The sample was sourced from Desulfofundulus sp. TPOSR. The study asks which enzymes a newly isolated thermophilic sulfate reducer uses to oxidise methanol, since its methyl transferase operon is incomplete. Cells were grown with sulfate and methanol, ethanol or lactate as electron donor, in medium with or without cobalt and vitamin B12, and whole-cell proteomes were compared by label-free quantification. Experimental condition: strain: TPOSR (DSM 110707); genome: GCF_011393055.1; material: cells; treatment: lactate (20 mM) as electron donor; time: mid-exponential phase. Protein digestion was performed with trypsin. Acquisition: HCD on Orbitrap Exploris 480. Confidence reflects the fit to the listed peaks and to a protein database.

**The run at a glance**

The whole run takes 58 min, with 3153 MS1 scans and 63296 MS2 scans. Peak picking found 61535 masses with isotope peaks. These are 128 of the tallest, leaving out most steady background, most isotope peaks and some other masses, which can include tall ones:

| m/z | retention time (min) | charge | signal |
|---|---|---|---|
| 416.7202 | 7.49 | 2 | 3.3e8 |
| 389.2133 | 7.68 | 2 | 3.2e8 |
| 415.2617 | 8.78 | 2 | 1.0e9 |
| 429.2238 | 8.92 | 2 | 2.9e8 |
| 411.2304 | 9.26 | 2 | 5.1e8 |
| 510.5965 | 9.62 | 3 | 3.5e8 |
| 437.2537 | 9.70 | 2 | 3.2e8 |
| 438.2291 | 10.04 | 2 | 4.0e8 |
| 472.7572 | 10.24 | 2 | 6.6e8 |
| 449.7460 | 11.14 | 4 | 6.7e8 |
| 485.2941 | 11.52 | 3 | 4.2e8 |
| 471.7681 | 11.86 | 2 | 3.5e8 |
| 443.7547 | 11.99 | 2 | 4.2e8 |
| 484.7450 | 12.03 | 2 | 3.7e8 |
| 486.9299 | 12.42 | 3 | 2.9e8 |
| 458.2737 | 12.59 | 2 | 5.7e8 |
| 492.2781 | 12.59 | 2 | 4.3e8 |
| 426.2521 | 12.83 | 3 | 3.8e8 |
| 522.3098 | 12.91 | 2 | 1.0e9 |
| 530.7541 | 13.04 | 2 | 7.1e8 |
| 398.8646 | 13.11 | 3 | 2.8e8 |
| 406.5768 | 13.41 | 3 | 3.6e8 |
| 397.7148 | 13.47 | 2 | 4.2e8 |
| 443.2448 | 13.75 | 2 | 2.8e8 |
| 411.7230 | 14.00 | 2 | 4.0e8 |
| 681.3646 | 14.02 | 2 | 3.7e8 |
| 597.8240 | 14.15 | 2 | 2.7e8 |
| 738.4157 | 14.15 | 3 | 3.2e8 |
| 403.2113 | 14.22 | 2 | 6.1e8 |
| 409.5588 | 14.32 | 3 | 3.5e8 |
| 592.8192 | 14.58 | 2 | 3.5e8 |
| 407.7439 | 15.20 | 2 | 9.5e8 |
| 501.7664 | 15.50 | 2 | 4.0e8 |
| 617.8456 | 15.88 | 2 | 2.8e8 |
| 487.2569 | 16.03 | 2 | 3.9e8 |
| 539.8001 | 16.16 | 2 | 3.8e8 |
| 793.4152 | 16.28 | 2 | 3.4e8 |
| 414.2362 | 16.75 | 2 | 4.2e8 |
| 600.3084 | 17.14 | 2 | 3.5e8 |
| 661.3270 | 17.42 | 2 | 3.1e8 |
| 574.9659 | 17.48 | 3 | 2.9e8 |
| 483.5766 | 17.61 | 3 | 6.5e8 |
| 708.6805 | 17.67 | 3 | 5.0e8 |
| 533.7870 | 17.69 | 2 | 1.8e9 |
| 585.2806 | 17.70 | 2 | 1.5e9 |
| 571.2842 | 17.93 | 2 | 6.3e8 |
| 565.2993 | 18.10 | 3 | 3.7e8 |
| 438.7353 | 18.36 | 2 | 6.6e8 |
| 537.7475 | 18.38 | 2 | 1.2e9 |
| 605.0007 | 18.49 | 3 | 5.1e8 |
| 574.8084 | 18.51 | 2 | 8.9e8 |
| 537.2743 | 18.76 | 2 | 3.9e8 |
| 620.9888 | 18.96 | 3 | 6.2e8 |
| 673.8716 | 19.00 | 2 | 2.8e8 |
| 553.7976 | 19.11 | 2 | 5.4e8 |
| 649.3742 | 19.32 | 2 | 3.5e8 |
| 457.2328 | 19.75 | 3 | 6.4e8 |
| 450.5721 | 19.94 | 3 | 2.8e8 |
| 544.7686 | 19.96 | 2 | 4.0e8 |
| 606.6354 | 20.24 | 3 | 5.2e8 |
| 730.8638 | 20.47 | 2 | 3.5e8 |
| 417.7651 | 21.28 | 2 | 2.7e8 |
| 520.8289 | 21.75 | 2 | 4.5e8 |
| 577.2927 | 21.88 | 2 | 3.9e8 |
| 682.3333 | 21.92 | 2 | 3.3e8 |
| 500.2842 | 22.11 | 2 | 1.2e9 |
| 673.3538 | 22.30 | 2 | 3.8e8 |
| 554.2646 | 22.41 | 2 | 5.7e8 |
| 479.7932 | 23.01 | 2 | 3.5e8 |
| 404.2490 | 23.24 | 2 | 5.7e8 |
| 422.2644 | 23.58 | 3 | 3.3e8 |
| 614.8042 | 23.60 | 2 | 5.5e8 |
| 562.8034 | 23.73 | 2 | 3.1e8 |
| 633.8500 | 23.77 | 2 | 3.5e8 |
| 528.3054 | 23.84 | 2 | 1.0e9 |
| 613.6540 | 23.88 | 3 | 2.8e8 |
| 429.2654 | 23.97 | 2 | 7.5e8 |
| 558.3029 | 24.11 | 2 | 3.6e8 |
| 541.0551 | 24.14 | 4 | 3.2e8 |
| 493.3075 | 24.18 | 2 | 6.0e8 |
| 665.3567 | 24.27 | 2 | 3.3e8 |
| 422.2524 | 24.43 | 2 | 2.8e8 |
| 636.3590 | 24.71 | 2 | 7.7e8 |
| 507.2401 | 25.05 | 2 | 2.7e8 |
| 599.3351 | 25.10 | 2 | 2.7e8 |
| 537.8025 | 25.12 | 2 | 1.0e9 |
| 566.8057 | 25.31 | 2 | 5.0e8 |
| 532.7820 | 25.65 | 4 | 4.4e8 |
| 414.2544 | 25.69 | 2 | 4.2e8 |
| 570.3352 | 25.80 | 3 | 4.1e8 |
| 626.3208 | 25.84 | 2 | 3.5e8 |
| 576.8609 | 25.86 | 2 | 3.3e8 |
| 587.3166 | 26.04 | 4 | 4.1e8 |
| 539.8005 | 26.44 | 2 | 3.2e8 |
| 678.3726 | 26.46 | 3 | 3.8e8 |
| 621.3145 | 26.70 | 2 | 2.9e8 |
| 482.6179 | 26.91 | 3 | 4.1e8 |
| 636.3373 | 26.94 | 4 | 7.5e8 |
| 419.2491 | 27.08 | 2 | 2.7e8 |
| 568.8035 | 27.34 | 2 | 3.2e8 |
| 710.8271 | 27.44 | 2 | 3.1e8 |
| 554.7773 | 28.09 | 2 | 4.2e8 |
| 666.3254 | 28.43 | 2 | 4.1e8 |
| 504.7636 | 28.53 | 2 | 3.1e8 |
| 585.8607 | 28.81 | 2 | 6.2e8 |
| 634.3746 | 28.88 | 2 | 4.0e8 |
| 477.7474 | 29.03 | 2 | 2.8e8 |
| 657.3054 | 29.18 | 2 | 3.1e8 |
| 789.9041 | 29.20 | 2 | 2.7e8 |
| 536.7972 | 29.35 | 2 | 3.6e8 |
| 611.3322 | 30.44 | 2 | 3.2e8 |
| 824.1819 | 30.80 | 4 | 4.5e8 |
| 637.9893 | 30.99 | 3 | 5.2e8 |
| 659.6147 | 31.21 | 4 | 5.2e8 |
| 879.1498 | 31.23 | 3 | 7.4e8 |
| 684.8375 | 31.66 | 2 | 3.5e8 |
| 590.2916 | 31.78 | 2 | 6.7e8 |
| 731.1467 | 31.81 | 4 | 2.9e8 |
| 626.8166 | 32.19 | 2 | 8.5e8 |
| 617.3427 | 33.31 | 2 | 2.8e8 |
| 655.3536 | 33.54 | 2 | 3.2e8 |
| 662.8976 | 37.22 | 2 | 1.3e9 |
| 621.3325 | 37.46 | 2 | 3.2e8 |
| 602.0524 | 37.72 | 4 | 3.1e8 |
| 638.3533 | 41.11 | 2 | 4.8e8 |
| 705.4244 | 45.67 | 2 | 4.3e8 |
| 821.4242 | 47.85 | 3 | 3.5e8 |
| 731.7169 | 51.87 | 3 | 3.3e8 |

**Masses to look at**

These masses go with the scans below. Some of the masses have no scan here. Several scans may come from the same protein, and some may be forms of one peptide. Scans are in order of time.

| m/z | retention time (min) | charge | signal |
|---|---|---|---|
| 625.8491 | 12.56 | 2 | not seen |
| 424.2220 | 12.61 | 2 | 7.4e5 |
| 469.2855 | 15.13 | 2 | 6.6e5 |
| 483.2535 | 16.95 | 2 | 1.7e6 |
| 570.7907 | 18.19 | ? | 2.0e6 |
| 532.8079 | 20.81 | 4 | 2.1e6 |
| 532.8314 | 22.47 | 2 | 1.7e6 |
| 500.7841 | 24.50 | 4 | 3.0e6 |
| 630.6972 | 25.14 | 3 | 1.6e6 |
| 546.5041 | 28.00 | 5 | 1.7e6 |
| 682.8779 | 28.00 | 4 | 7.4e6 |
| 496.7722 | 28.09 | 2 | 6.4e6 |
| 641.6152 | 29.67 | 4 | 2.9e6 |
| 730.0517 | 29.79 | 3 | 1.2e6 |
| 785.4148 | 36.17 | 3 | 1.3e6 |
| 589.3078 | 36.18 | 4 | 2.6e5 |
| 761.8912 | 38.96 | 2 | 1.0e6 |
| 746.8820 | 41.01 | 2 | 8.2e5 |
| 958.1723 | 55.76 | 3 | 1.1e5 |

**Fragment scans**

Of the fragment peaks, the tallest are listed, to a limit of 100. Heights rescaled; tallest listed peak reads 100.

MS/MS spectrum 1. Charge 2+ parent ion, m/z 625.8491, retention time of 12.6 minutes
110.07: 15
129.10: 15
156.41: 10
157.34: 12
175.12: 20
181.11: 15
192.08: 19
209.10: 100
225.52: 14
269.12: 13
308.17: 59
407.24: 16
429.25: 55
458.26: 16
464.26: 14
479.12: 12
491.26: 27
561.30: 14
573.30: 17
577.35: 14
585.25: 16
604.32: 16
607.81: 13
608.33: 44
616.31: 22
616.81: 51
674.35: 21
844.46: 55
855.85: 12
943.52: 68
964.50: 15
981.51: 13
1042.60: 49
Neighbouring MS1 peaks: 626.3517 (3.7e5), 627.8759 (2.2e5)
Likeliest peptide: AHVVGITGSPGAGK (near certain, 99%)
Protein: LAO/AO transport system kinase (SAMN02745219_00705, A0A1M6CJP0, Desulfofundulus thermosubterraneus)
Ions assigned:
  429.25 y5
  573.30 y7
  674.35 y8
  844.46 y10
  943.52 y11
  1042.60 y12
  209.10 b2
  308.17 b3
  407.24 b4
  464.26 b5
  577.35 b6
  129.10 y1-H2O
  181.11 a2
  110.07 imm(H)

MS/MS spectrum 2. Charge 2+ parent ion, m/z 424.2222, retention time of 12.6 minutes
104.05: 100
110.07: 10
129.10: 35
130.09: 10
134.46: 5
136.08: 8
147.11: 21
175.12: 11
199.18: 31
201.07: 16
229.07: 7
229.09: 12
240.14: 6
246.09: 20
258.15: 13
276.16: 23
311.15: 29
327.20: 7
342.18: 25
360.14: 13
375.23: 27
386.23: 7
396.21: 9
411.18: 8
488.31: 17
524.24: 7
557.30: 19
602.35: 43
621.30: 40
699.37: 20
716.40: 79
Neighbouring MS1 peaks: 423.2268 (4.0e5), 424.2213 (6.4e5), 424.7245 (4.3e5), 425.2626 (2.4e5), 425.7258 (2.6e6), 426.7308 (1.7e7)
Likeliest peptide: MNNLVEK (near certain, 99%)
Protein: LAO/AO transport system kinase (SAMN02745219_00705, A0A1M6CJP0, Desulfofundulus thermosubterraneus)
Ions assigned:
  147.11 y1
  276.16 y2
  375.23 y3
  488.31 y4
  602.35 y5
  716.40 y6
  246.09 b2
  360.14 b3
  129.10 y1-H2O
  130.09 y1-NH3
  258.15 y2-H2O
  699.37 y6-NH3
  229.07 b2-NH3
  229.09 internal NN
  342.18 internal NNL
  104.05 imm(M)

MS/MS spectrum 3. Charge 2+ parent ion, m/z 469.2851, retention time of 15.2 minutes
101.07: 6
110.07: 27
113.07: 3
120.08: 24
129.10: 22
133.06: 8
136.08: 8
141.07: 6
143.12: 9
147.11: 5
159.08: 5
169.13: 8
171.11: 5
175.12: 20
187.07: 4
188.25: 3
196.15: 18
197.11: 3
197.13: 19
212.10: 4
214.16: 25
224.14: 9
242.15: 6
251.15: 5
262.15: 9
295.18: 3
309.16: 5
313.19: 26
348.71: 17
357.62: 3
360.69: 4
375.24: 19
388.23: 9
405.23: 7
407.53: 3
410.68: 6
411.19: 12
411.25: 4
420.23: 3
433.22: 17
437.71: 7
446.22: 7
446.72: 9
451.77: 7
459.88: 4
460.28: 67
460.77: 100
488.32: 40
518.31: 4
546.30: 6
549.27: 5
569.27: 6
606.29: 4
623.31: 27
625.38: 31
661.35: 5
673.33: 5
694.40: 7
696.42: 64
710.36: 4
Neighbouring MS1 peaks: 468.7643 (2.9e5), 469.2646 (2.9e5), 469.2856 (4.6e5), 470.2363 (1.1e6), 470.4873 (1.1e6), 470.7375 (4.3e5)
Likeliest peptide: QLAHLISR (near certain, 99%)
Protein: LAO/AO transport system kinase (SAMN02745219_00705, A0A1M6CJP0, Desulfofundulus thermosubterraneus)
Ions assigned:
  175.12 y1
  262.15 y2
  375.24 y3
  488.32 y4
  625.38 y5
  313.19 y5++
  696.42 y6
  348.71 y6++
  242.15 b2
  224.14 b2-H2O
  295.18 b3-H2O
  433.22 b4-NH3
  546.30 b5-NH3
  101.07 a1
  214.16 a2
  460.28 p-H2O++
  460.77 p-NH3++
  251.15 internal HL
  110.07 imm(H)

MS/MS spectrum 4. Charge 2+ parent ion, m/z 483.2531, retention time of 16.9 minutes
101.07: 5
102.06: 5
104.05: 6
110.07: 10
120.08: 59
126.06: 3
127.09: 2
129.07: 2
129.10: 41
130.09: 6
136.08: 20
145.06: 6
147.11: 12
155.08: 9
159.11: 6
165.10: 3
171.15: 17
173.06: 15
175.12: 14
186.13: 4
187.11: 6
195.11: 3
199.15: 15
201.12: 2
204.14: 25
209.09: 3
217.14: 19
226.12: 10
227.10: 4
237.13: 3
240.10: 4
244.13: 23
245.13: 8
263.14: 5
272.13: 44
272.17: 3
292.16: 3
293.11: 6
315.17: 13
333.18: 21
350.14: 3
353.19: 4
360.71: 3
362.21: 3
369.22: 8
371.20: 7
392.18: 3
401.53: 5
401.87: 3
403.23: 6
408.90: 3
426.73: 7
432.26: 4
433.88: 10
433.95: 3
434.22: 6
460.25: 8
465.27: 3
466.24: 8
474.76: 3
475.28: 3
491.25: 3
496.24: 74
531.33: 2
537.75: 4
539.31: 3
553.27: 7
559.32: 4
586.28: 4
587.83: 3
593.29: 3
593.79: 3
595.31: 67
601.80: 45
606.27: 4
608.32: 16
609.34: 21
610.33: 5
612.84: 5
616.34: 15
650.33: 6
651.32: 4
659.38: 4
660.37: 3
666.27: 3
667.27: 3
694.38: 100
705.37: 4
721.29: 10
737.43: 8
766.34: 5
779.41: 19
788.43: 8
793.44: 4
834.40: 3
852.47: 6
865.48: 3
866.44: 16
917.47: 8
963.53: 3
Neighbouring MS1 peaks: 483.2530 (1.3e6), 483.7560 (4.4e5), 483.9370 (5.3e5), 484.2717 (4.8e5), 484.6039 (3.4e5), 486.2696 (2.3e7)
Likeliest peptide: DGVVVYEGK (near certain, 99%)
Protein: Translation initiation factor IF-2 (infB, A0A1M6B4N7, Desulfofundulus thermosubterraneus)
Ions assigned:
  147.11 y1
  204.14 y2
  333.18 y3
  496.24 y4
  595.31 y5
  694.38 y6
  173.06 b2
  272.13 b3
  371.20 b4
  129.10 y1-H2O
  130.09 y1-NH3
  186.13 y2-H2O
  187.11 y2-NH3
  315.17 y3-H2O
  353.19 b4-H2O
  145.06 a2
  244.13 a3
  171.15 internal VV-CO
  199.15 internal VV
  263.14 internal VY
  293.11 internal YE
  350.14 internal YEG
  362.21 internal VVY
  392.18 internal VYE
  491.25 internal VVYE
  102.06 imm(E)
  136.08 imm(Y)
Likely interfering peptide: VSYGVGVER, 2+, precursor 483.26. Ions: y1 175.12, y3 403.23, y4 460.25, y5 559.32, y6 616.34, y7 779.41, y8 866.44

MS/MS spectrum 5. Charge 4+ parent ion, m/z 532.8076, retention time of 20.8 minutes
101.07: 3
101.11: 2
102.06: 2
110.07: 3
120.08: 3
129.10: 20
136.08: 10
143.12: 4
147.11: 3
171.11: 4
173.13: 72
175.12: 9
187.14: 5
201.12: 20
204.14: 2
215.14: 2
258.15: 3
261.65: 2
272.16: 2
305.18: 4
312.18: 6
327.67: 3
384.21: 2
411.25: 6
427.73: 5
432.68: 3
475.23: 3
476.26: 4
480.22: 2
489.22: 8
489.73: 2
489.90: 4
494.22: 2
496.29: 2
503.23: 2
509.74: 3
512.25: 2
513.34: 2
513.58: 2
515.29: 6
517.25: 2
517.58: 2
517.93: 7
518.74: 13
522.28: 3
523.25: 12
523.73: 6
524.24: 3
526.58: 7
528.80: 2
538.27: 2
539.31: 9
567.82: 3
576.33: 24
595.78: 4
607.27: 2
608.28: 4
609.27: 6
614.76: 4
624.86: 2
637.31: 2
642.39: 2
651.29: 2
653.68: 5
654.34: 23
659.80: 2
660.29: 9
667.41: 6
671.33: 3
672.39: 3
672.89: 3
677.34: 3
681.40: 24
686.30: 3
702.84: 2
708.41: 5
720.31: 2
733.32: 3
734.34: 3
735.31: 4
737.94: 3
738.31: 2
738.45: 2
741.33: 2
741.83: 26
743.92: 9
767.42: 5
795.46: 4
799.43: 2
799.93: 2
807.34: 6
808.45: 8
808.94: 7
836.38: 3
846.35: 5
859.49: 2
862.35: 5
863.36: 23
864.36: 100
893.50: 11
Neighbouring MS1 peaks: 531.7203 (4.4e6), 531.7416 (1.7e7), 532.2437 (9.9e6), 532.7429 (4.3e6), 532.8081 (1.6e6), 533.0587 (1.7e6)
Likeliest peptide: no confident match

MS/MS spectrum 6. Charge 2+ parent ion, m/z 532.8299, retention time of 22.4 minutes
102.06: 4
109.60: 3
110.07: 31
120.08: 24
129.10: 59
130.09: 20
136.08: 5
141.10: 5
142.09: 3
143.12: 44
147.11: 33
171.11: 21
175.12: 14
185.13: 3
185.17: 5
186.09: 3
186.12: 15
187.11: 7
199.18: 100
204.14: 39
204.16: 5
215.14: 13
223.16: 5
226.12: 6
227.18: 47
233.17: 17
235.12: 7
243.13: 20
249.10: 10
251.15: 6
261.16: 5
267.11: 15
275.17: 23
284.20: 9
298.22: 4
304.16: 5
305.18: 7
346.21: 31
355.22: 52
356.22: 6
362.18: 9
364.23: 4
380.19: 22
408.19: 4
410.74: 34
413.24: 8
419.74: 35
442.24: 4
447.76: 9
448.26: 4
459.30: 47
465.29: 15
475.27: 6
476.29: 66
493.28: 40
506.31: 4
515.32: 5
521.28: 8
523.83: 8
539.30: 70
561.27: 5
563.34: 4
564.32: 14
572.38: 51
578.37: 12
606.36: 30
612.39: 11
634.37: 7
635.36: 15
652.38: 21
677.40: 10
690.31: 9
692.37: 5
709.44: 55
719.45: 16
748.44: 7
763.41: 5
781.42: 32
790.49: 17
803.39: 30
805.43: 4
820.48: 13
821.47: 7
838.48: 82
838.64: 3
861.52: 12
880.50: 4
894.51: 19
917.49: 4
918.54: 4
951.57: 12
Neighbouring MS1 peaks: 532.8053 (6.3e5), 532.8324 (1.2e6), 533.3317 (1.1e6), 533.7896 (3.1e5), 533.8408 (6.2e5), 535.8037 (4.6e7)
Likeliest peptide: LLEHILAAGK (near certain, 99%)
Protein: DEAD/DEAH box helicase (SAMN02745219_00269, A0A1M6B103, Desulfofundulus thermosubterraneus)
Ions assigned:
  147.11 y1
  204.14 y2
  275.17 y3
  346.21 y4
  459.30 y5
  572.38 y6
  709.44 y7
  355.22 y7++
  838.48 y8
  419.74 y8++
  951.57 y9
  476.29 y9++
  227.18 b2
  356.22 b3
  493.28 b4
  606.36 b5
  719.45 b6
  790.49 b7
  861.52 b8
  918.54 b9
  129.10 y1-H2O
  130.09 y1-NH3
  186.12 y2-H2O
  187.11 y2-NH3
  410.74 y8-H2O++
  475.27 b4-H2O
  199.18 a2
  465.29 a4
  578.37 a5
  523.83 p-H2O++
  185.13 internal LA
  215.14 internal LE-CO
  223.16 internal HI-CO
  243.13 internal LE
  249.10 internal EH-H2O
  251.15 internal HI
  267.11 internal EH
  298.22 internal ILA
  362.18 internal LEH-H2O
  364.23 internal HIL
  380.19 internal LEH
  102.06 imm(E)
  110.07 imm(H)

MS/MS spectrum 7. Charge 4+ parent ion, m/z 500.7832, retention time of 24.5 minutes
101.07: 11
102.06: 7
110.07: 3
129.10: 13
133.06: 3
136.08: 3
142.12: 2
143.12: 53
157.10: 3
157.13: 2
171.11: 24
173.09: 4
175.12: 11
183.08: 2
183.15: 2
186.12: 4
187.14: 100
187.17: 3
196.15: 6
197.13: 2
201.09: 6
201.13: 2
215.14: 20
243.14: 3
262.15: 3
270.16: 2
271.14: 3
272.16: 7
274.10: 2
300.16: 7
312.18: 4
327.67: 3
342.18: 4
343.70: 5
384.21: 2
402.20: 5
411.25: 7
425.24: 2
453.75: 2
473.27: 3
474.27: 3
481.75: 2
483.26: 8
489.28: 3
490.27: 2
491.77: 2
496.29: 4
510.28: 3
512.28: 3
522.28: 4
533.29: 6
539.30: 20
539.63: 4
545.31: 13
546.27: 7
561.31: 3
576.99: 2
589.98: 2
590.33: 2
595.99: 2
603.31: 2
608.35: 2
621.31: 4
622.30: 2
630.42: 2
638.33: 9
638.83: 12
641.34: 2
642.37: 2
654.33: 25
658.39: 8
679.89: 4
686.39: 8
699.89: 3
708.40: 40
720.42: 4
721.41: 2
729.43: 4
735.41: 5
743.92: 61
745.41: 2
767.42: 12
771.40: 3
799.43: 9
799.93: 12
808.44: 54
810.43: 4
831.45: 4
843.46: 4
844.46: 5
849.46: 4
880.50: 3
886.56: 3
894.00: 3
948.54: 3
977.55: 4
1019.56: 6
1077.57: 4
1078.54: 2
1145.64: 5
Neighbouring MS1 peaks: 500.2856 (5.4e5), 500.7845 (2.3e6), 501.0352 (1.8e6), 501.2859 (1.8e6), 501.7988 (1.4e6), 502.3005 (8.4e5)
Likeliest peptide: none found

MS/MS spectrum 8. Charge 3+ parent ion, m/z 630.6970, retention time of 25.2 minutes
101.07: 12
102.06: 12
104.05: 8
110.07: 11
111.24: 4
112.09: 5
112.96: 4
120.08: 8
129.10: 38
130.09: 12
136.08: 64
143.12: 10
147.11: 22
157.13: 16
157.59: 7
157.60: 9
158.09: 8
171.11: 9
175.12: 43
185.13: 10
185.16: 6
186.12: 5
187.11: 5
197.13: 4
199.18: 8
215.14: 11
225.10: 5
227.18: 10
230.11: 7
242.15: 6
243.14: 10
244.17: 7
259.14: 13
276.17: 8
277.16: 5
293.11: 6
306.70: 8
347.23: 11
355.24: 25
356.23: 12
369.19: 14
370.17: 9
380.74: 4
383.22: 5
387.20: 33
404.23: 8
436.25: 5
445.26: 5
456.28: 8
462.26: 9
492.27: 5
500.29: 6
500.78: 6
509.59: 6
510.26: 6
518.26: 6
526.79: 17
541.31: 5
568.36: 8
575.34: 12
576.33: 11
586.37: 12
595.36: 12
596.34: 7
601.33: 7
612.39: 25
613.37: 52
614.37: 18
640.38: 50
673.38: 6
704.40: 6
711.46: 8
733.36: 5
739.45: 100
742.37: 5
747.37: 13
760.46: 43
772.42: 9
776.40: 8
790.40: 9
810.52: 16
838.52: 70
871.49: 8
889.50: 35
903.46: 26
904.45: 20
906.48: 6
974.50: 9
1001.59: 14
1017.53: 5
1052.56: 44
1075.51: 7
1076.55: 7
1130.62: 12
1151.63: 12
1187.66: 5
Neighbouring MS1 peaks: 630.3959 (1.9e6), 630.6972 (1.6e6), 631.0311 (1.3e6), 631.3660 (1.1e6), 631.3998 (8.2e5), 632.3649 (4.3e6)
Likeliest peptide: VIRDGVVVYEGKLDSLK (near certain, 99%)
Protein: Translation initiation factor IF-2 (infB, A0A1M6B4N7, Desulfofundulus thermosubterraneus)
Ions assigned:
  147.11 y1
  347.23 y3
  462.26 y4
  575.34 y5
  760.46 y7
  380.74 y7++
  889.50 y8
  445.26 y8++
  1052.56 y9
  526.79 y9++
  1151.63 y10
  541.31 b5
  640.38 b6
  739.45 b7
  838.52 b8
  1001.59 b9
  1130.62 b10
  1187.66 b11
  772.42 b14++
  129.10 y1-H2O
  130.09 y1-NH3
  871.49 y8-H2O
  436.25 y8-H2O++
  185.16 a2
  711.46 a7
  810.52 a8
  186.12 internal GK
  355.24 internal GVVV
  102.06 imm(E)
  112.09 imm(R-NH3)
  136.08 imm(Y)

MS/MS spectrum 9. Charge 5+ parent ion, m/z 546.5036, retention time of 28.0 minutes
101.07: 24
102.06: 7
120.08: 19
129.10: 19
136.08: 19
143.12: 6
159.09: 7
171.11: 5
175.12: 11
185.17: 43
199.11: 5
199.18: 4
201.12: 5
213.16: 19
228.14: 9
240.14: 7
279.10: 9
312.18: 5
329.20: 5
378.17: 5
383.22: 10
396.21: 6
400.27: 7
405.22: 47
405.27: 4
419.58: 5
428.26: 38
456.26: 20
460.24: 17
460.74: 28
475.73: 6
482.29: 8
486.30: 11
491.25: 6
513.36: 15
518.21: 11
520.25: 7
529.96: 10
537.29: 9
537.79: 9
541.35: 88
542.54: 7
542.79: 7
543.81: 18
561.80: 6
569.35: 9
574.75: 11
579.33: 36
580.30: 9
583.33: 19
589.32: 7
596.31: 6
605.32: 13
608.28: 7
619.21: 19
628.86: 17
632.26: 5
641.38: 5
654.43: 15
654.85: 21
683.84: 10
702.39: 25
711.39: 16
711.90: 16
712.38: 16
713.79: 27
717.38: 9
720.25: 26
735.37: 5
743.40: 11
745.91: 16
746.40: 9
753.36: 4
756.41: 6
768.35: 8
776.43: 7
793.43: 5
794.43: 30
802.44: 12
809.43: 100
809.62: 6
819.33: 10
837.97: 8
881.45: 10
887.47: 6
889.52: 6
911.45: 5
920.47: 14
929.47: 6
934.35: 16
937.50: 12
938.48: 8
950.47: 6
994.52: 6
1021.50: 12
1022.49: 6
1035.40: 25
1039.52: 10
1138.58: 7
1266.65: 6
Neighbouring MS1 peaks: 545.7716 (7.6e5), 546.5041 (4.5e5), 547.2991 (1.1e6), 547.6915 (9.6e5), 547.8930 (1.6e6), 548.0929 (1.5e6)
Likeliest peptide: TRAVIITDSDHVILSAVQPETVAHR (near certain, 99%)
Protein: Putative regulatory protein SAMN02745219_00477 (SAMN02745219_00477, A0A1M6BQF0, Desulfofundulus thermosubterraneus)
Ions assigned:
  175.12 y1
  312.18 y2
  383.22 y3
  482.29 y4
  583.33 y5
  712.38 y6
  809.43 y7
  405.22 y7++
  937.50 y8
  329.20 b3
  428.26 b4
  541.35 b5
  654.43 b6
  605.32 b11++
  654.85 b12++
  711.39 b13++
  396.21 y7-H2O++
  920.47 y8-NH3
  460.24 y8-H2O++
  460.74 y8-NH3++
  596.31 b11-H2O++
  702.39 b13-H2O++
  802.44 b15-H2O++
  837.97 b16-H2O++
  400.27 a4
  513.36 a5
  101.07 imm(Q)
  102.06 imm(E)
  711.90 b13++ iso1

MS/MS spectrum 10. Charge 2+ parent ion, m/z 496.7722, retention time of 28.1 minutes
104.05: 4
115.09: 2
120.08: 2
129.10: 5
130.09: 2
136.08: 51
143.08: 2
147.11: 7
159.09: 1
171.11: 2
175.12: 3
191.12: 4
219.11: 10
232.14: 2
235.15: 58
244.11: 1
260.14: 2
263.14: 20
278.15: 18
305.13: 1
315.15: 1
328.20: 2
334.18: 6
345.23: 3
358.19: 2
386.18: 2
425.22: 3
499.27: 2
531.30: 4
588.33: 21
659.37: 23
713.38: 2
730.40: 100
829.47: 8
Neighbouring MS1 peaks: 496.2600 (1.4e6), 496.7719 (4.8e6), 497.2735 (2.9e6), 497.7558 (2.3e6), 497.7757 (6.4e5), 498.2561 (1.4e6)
Likeliest peptide: YVAAGWLGR (near certain, 99%)
Protein: 3-hydroxybutyryl-CoA dehydrogenase (SAMN02745219_02856, A0A1M6KEN2, Desulfofundulus thermosubterraneus)
Ions assigned:
  175.12 y1
  232.14 y2
  345.23 y3
  531.30 y4
  588.33 y5
  659.37 y6
  730.40 y7
  829.47 y8
  263.14 b2
  334.18 b3
  328.20 y3-NH3
  713.38 y7-NH3
  235.15 a2
  115.09 internal AA-CO
  143.08 internal AA
  171.11 internal VA
  244.11 internal GW
  315.15 internal AGW
  386.18 internal AAGW
  136.08 imm(Y)
  159.09 imm(W)

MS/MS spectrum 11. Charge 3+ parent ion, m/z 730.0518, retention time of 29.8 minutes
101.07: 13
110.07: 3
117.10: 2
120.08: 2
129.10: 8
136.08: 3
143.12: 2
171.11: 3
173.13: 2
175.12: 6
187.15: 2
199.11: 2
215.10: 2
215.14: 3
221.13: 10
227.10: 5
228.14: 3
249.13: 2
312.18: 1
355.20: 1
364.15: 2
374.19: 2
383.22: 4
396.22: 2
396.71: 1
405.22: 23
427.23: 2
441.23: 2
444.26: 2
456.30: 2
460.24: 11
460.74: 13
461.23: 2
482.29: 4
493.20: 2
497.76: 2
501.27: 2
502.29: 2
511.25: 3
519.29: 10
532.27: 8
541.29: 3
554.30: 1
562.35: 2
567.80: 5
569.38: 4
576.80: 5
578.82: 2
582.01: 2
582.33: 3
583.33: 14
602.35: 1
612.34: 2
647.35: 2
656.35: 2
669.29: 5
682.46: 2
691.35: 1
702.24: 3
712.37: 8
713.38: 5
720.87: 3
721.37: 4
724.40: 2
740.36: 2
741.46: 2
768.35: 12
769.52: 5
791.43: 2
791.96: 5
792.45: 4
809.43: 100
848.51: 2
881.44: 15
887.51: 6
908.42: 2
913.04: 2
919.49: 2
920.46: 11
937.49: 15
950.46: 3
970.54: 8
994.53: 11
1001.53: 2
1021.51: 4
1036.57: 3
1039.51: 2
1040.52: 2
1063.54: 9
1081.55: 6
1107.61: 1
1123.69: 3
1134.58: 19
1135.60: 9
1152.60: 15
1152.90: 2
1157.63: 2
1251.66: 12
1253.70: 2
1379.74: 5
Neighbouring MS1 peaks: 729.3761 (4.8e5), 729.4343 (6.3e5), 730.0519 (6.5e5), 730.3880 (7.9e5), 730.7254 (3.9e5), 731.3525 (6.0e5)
Compared with scan 9, the neutral mass is about 540.35 Da lighter. Shared peaks include that scan's y2, y3, y4, y5, y6, y7, y7++ and y8.
Likeliest peptide: ITDSDHVILSAVQPETVAHR (near certain, 99%)
Protein: Putative regulatory protein SAMN02745219_00477 (SAMN02745219_00477, A0A1M6BQF0, Desulfofundulus thermosubterraneus)
Ions assigned:
  175.12 y1
  312.18 y2
  383.22 y3
  482.29 y4
  583.33 y5
  712.37 y6
  809.43 y7
  405.22 y7++
  937.49 y8
  1036.57 y9
  1107.61 y10
  554.30 y10++
  215.14 b2
  669.29 b6
  768.35 b7
  881.44 b8
  994.53 b9
  497.76 b9++
  1081.55 b10
  541.29 b10++
  1152.60 b11
  576.80 b11++
  1251.66 b12
  1379.74 b13
  791.43 y7-H2O
  396.22 y7-H2O++
  919.49 y8-H2O
  920.46 y8-NH3
  460.24 y8-H2O++
  460.74 y8-NH3++
  1063.54 b10-H2O
  532.27 b10-H2O++
  1134.58 b11-H2O
  567.80 b11-H2O++
  187.15 a2
  740.36 a7
  143.12 internal AV-CO
  171.11 internal AV
  199.11 internal PE-CO
  227.10 internal PE
  228.14 internal VQ
  101.07 imm(Q)
  110.07 imm(H)

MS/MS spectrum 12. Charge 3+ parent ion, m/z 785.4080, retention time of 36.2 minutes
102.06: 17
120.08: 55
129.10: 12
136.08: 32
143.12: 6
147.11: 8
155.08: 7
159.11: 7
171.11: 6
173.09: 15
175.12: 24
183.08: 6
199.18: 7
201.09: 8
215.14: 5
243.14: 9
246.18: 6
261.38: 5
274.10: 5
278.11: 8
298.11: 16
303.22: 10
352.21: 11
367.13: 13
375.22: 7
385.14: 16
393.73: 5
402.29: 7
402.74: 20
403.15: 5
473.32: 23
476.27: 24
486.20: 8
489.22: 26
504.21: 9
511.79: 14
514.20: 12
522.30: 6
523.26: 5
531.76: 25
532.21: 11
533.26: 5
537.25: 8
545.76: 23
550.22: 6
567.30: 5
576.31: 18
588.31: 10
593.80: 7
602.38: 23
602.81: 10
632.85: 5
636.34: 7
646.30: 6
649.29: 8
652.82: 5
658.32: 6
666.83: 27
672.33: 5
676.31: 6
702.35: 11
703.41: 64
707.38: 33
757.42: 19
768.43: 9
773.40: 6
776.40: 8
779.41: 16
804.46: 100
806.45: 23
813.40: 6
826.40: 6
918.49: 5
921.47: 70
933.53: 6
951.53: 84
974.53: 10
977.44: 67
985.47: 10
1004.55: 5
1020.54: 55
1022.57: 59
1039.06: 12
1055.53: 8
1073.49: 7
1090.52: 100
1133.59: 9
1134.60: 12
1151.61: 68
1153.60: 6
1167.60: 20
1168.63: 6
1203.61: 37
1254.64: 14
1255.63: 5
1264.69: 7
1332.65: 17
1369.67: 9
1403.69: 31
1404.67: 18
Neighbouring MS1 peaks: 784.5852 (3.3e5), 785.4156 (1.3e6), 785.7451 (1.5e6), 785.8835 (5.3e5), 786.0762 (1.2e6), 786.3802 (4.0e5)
Likeliest peptide: YNEIREGDIIEAFTTEAVKR (near certain, 99%)
Protein: Translation initiation factor IF-2 (infB, A0A1M6B4N7, Desulfofundulus thermosubterraneus)
Ions assigned:
  175.12 y1
  303.22 y2
  402.29 y3
  473.32 y4
  703.41 y6
  352.21 y6++
  804.46 y7
  402.74 y7++
  951.53 y8
  476.27 y8++
  1022.57 y9
  511.79 y9++
  1151.61 y10
  576.31 y10++
  1264.69 y11
  632.85 y11++
  974.53 y17++
  1039.06 y18++
  278.11 b2
  977.44 b8
  489.22 b8++
  1090.52 b9
  545.76 b9++
  1203.61 b10
  1332.65 b11
  666.83 b11++
  1403.69 b12
  702.35 b12++
  826.40 b14++
  393.73 y7-H2O++
  933.53 y8-H2O
  1004.55 y9-H2O
  1133.59 y10-H2O
  1073.49 b9-NH3
  537.25 b9-NH3++
  593.80 b10-NH3++
  779.41 p-H2O+++
  143.12 internal AV-CO
  171.11 internal AV
  173.09 internal EA-CO
  183.08 internal EA-H2O
  201.09 internal EA
  215.14 internal EI-CO
  243.14 internal EI
  102.06 imm(E)
  120.08 imm(F)
  136.08 imm(Y)
  1134.60 y10-H2O iso1

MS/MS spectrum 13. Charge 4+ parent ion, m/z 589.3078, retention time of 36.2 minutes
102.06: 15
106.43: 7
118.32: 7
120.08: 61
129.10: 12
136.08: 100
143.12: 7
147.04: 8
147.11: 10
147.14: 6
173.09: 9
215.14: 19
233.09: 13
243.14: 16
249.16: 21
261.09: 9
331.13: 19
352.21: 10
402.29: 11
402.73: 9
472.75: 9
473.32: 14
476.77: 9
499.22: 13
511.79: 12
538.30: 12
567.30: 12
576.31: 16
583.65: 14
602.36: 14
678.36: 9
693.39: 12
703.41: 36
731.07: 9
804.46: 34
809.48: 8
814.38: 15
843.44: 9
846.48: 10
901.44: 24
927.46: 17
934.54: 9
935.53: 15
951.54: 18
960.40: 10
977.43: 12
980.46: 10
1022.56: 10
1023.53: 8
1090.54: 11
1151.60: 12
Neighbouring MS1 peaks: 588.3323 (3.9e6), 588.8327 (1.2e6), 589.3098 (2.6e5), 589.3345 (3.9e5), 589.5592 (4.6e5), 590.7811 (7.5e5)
Same neutral mass as scan 12, in a different charge state and at about the same time. Shared peaks include scan 12's y6++, y7, y7++, y8, y9, y9++, y10 and y10++.
Likeliest peptide: YNEIREGDIIEAFTTEAVKR (near certain, 99%)
Protein: Translation initiation factor IF-2 (infB, A0A1M6B4N7, Desulfofundulus thermosubterraneus)
Ions assigned:
  402.29 y3
  473.32 y4
  602.36 y5
  703.41 y6
  352.21 y6++
  804.46 y7
  402.73 y7++
  951.54 y8
  1022.56 y9
  511.79 y9++
  1151.60 y10
  576.31 y10++
  731.07 y19+++
  977.43 b8
  1090.54 b9
  567.30 y10-H2O++
  261.09 b2-NH3
  960.40 b8-NH3
  215.14 internal EI-CO
  243.14 internal EI
  102.06 imm(E)
  120.08 imm(F)
  136.08 imm(Y)

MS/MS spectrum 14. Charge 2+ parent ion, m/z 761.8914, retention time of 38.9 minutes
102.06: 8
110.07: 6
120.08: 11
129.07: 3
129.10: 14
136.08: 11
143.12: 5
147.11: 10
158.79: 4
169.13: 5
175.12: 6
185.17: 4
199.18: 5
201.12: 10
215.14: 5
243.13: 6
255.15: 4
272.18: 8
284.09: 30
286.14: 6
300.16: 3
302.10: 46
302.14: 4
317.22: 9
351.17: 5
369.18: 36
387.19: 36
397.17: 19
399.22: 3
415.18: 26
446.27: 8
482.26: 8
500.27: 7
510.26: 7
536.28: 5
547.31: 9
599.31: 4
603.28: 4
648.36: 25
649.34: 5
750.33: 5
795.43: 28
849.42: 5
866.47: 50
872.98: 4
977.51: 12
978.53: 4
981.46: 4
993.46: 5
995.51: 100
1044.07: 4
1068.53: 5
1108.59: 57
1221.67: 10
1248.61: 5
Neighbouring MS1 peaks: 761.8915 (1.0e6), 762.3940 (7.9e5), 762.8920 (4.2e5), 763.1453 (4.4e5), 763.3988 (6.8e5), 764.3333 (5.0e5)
Likeliest peptide: EGDIIEAFTTEAVK (near certain, 99%)
Protein: Translation initiation factor IF-2 (infB, A0A1M6B4N7, Desulfofundulus thermosubterraneus)
Ions assigned:
  147.11 y1
  317.22 y3
  446.27 y4
  547.31 y5
  648.36 y6
  795.43 y7
  866.47 y8
  995.51 y9
  1108.59 y10
  1221.67 y11
  302.10 b3
  415.18 b4
  129.10 y1-H2O
  977.51 y9-H2O
  284.09 b3-H2O
  397.17 b4-H2O
  510.26 b5-H2O
  102.06 a1
  387.19 a4
  215.14 internal IE-CO
  243.13 internal IE
  286.14 internal GDI
  300.16 internal EAV
  302.14 internal TEA
  399.22 internal GDII
  120.08 imm(F)

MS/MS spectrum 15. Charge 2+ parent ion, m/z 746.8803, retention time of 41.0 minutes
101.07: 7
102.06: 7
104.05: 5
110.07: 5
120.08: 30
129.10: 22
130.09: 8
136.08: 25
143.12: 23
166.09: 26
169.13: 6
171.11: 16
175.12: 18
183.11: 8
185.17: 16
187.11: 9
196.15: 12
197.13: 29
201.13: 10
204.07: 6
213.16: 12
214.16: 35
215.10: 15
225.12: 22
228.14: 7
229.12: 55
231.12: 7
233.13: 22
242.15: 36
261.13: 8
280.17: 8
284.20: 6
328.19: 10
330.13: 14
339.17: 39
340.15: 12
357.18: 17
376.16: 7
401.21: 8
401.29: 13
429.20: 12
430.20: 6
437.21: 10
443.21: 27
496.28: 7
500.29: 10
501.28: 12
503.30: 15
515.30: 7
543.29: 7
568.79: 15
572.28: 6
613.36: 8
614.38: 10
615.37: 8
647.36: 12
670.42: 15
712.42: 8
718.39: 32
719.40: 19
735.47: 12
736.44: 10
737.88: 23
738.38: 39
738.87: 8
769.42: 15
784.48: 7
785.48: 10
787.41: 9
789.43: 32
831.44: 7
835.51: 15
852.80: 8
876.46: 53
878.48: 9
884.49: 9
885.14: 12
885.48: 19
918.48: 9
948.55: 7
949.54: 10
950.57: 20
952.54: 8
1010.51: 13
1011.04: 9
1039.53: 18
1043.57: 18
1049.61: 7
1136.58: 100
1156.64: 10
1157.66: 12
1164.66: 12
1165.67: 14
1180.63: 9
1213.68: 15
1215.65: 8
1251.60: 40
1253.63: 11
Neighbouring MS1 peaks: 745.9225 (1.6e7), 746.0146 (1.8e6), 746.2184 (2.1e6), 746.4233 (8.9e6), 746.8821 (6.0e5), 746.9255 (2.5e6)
Likeliest peptide: QLDPYSAAMDIIR (near certain, 99%)
Protein: LAO/AO transport system kinase (SAMN02745219_00705, A0A1M6CJP0, Desulfofundulus thermosubterraneus)
Ions assigned:
  175.12 y1
  401.29 y3
  647.36 y5
  718.39 y6
  789.43 y7
  876.46 y8
  1039.53 y9
  1136.58 y10
  568.79 y10++
  1251.60 y11
  242.15 b2
  357.18 b3
  225.12 b2-NH3
  339.17 b3-H2O
  340.15 b3-NH3
  437.21 b4-NH3
  101.07 a1
  214.16 a2
  737.88 p-H2O++
  104.05 imm(M)
  136.08 imm(Y)
  738.38 p-H2O++ iso1

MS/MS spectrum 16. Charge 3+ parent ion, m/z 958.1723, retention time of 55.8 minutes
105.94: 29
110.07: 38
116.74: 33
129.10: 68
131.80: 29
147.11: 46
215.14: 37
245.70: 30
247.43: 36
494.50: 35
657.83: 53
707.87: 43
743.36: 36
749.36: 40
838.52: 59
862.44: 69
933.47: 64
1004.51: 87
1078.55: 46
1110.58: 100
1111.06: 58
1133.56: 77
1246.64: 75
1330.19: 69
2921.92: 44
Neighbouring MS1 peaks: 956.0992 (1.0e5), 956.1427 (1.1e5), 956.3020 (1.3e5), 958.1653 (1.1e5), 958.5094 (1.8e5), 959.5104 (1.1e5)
Likeliest peptide: ITPSTSLADAKDVDLVIEAAIENMEVK (very likely, 90%)
Protein: 3-hydroxybutyryl-CoA dehydrogenase (SAMN02745219_02856, A0A1M6KEN2, Desulfofundulus thermosubterraneus)
Ions assigned:
  147.11 y1
  749.36 y6
  862.44 y7
  933.47 y8
  1004.51 y9
  1133.56 y10
  1246.64 y11
  215.14 b2
  707.87 b14++
  129.10 y1-H2O
  1078.55 y20-NH3++

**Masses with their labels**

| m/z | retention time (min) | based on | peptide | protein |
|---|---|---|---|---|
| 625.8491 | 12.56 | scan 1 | AHVVGITGSPGAGK | LAO/AO transport system kinase (A0A1M6CJP0) |
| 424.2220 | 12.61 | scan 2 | MNNLVEK | LAO/AO transport system kinase (A0A1M6CJP0) |
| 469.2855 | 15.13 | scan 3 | QLAHLISR | LAO/AO transport system kinase (A0A1M6CJP0) |
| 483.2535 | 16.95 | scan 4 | DGVVVYEGK | infB |
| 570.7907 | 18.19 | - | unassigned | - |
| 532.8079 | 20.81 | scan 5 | unassigned | - |
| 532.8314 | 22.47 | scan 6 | LLEHILAAGK | DEAD/DEAH box helicase (A0A1M6B103) |
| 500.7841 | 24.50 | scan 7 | unassigned | - |
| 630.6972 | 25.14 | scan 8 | VIRDGVVVYEGKLDSLK | infB |
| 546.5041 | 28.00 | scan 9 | TRAVIITDSDHVILSAVQPETVAHR | Putative regulatory protein SAMN02745219_00477 (A0A1M6BQF0) |
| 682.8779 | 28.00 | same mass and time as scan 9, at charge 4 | TRAVIITDSDHVILSAVQPETVAHR | Putative regulatory protein SAMN02745219_00477 (A0A1M6BQF0) |
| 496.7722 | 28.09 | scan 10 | YVAAGWLGR | 3-hydroxybutyryl-CoA dehydrogenase (A0A1M6KEN2) |
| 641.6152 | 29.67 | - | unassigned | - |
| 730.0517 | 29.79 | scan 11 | ITDSDHVILSAVQPETVAHR | Putative regulatory protein SAMN02745219_00477 (A0A1M6BQF0) |
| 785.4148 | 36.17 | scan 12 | YNEIREGDIIEAFTTEAVKR | infB |
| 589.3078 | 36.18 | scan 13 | YNEIREGDIIEAFTTEAVKR | infB |
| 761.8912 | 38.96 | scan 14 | EGDIIEAFTTEAVK | infB |
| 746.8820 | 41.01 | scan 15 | QLDPYSAAMDIIR | LAO/AO transport system kinase (A0A1M6CJP0) |
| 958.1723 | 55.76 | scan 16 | ITPSTSLADAKDVDLVIEAAIENMEVK | 3-hydroxybutyryl-CoA dehydrogenase (A0A1M6KEN2) |

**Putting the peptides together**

- Scans 1, 2, 3 and 15: 4 peptides of LAO/AO transport system kinase (SAMN02745219_00705, A0A1M6CJP0, Desulfofundulus thermosubterraneus). These scans cover residues 1-7, 44-57, 269-276 and 293-305 of its 314 residues.
- Scans 4, 8, 12, 13 and 14: 4 peptides of Translation initiation factor IF-2 (infB, A0A1M6B4N7, Desulfofundulus thermosubterraneus). These scans cover residues 791-807 and 829-848 of its 851 residues.
- Scans 9 and 11: 2 peptides of Putative regulatory protein SAMN02745219_00477 (SAMN02745219_00477, A0A1M6BQF0, Desulfofundulus thermosubterraneus). These scans cover residues 52-76 of its 93 residues.
- Scans 10 and 16: 2 peptides of 3-hydroxybutyryl-CoA dehydrogenase (SAMN02745219_02856, A0A1M6KEN2, Desulfofundulus thermosubterraneus). These scans cover residues 71-97 and 265-273 of its 284 residues.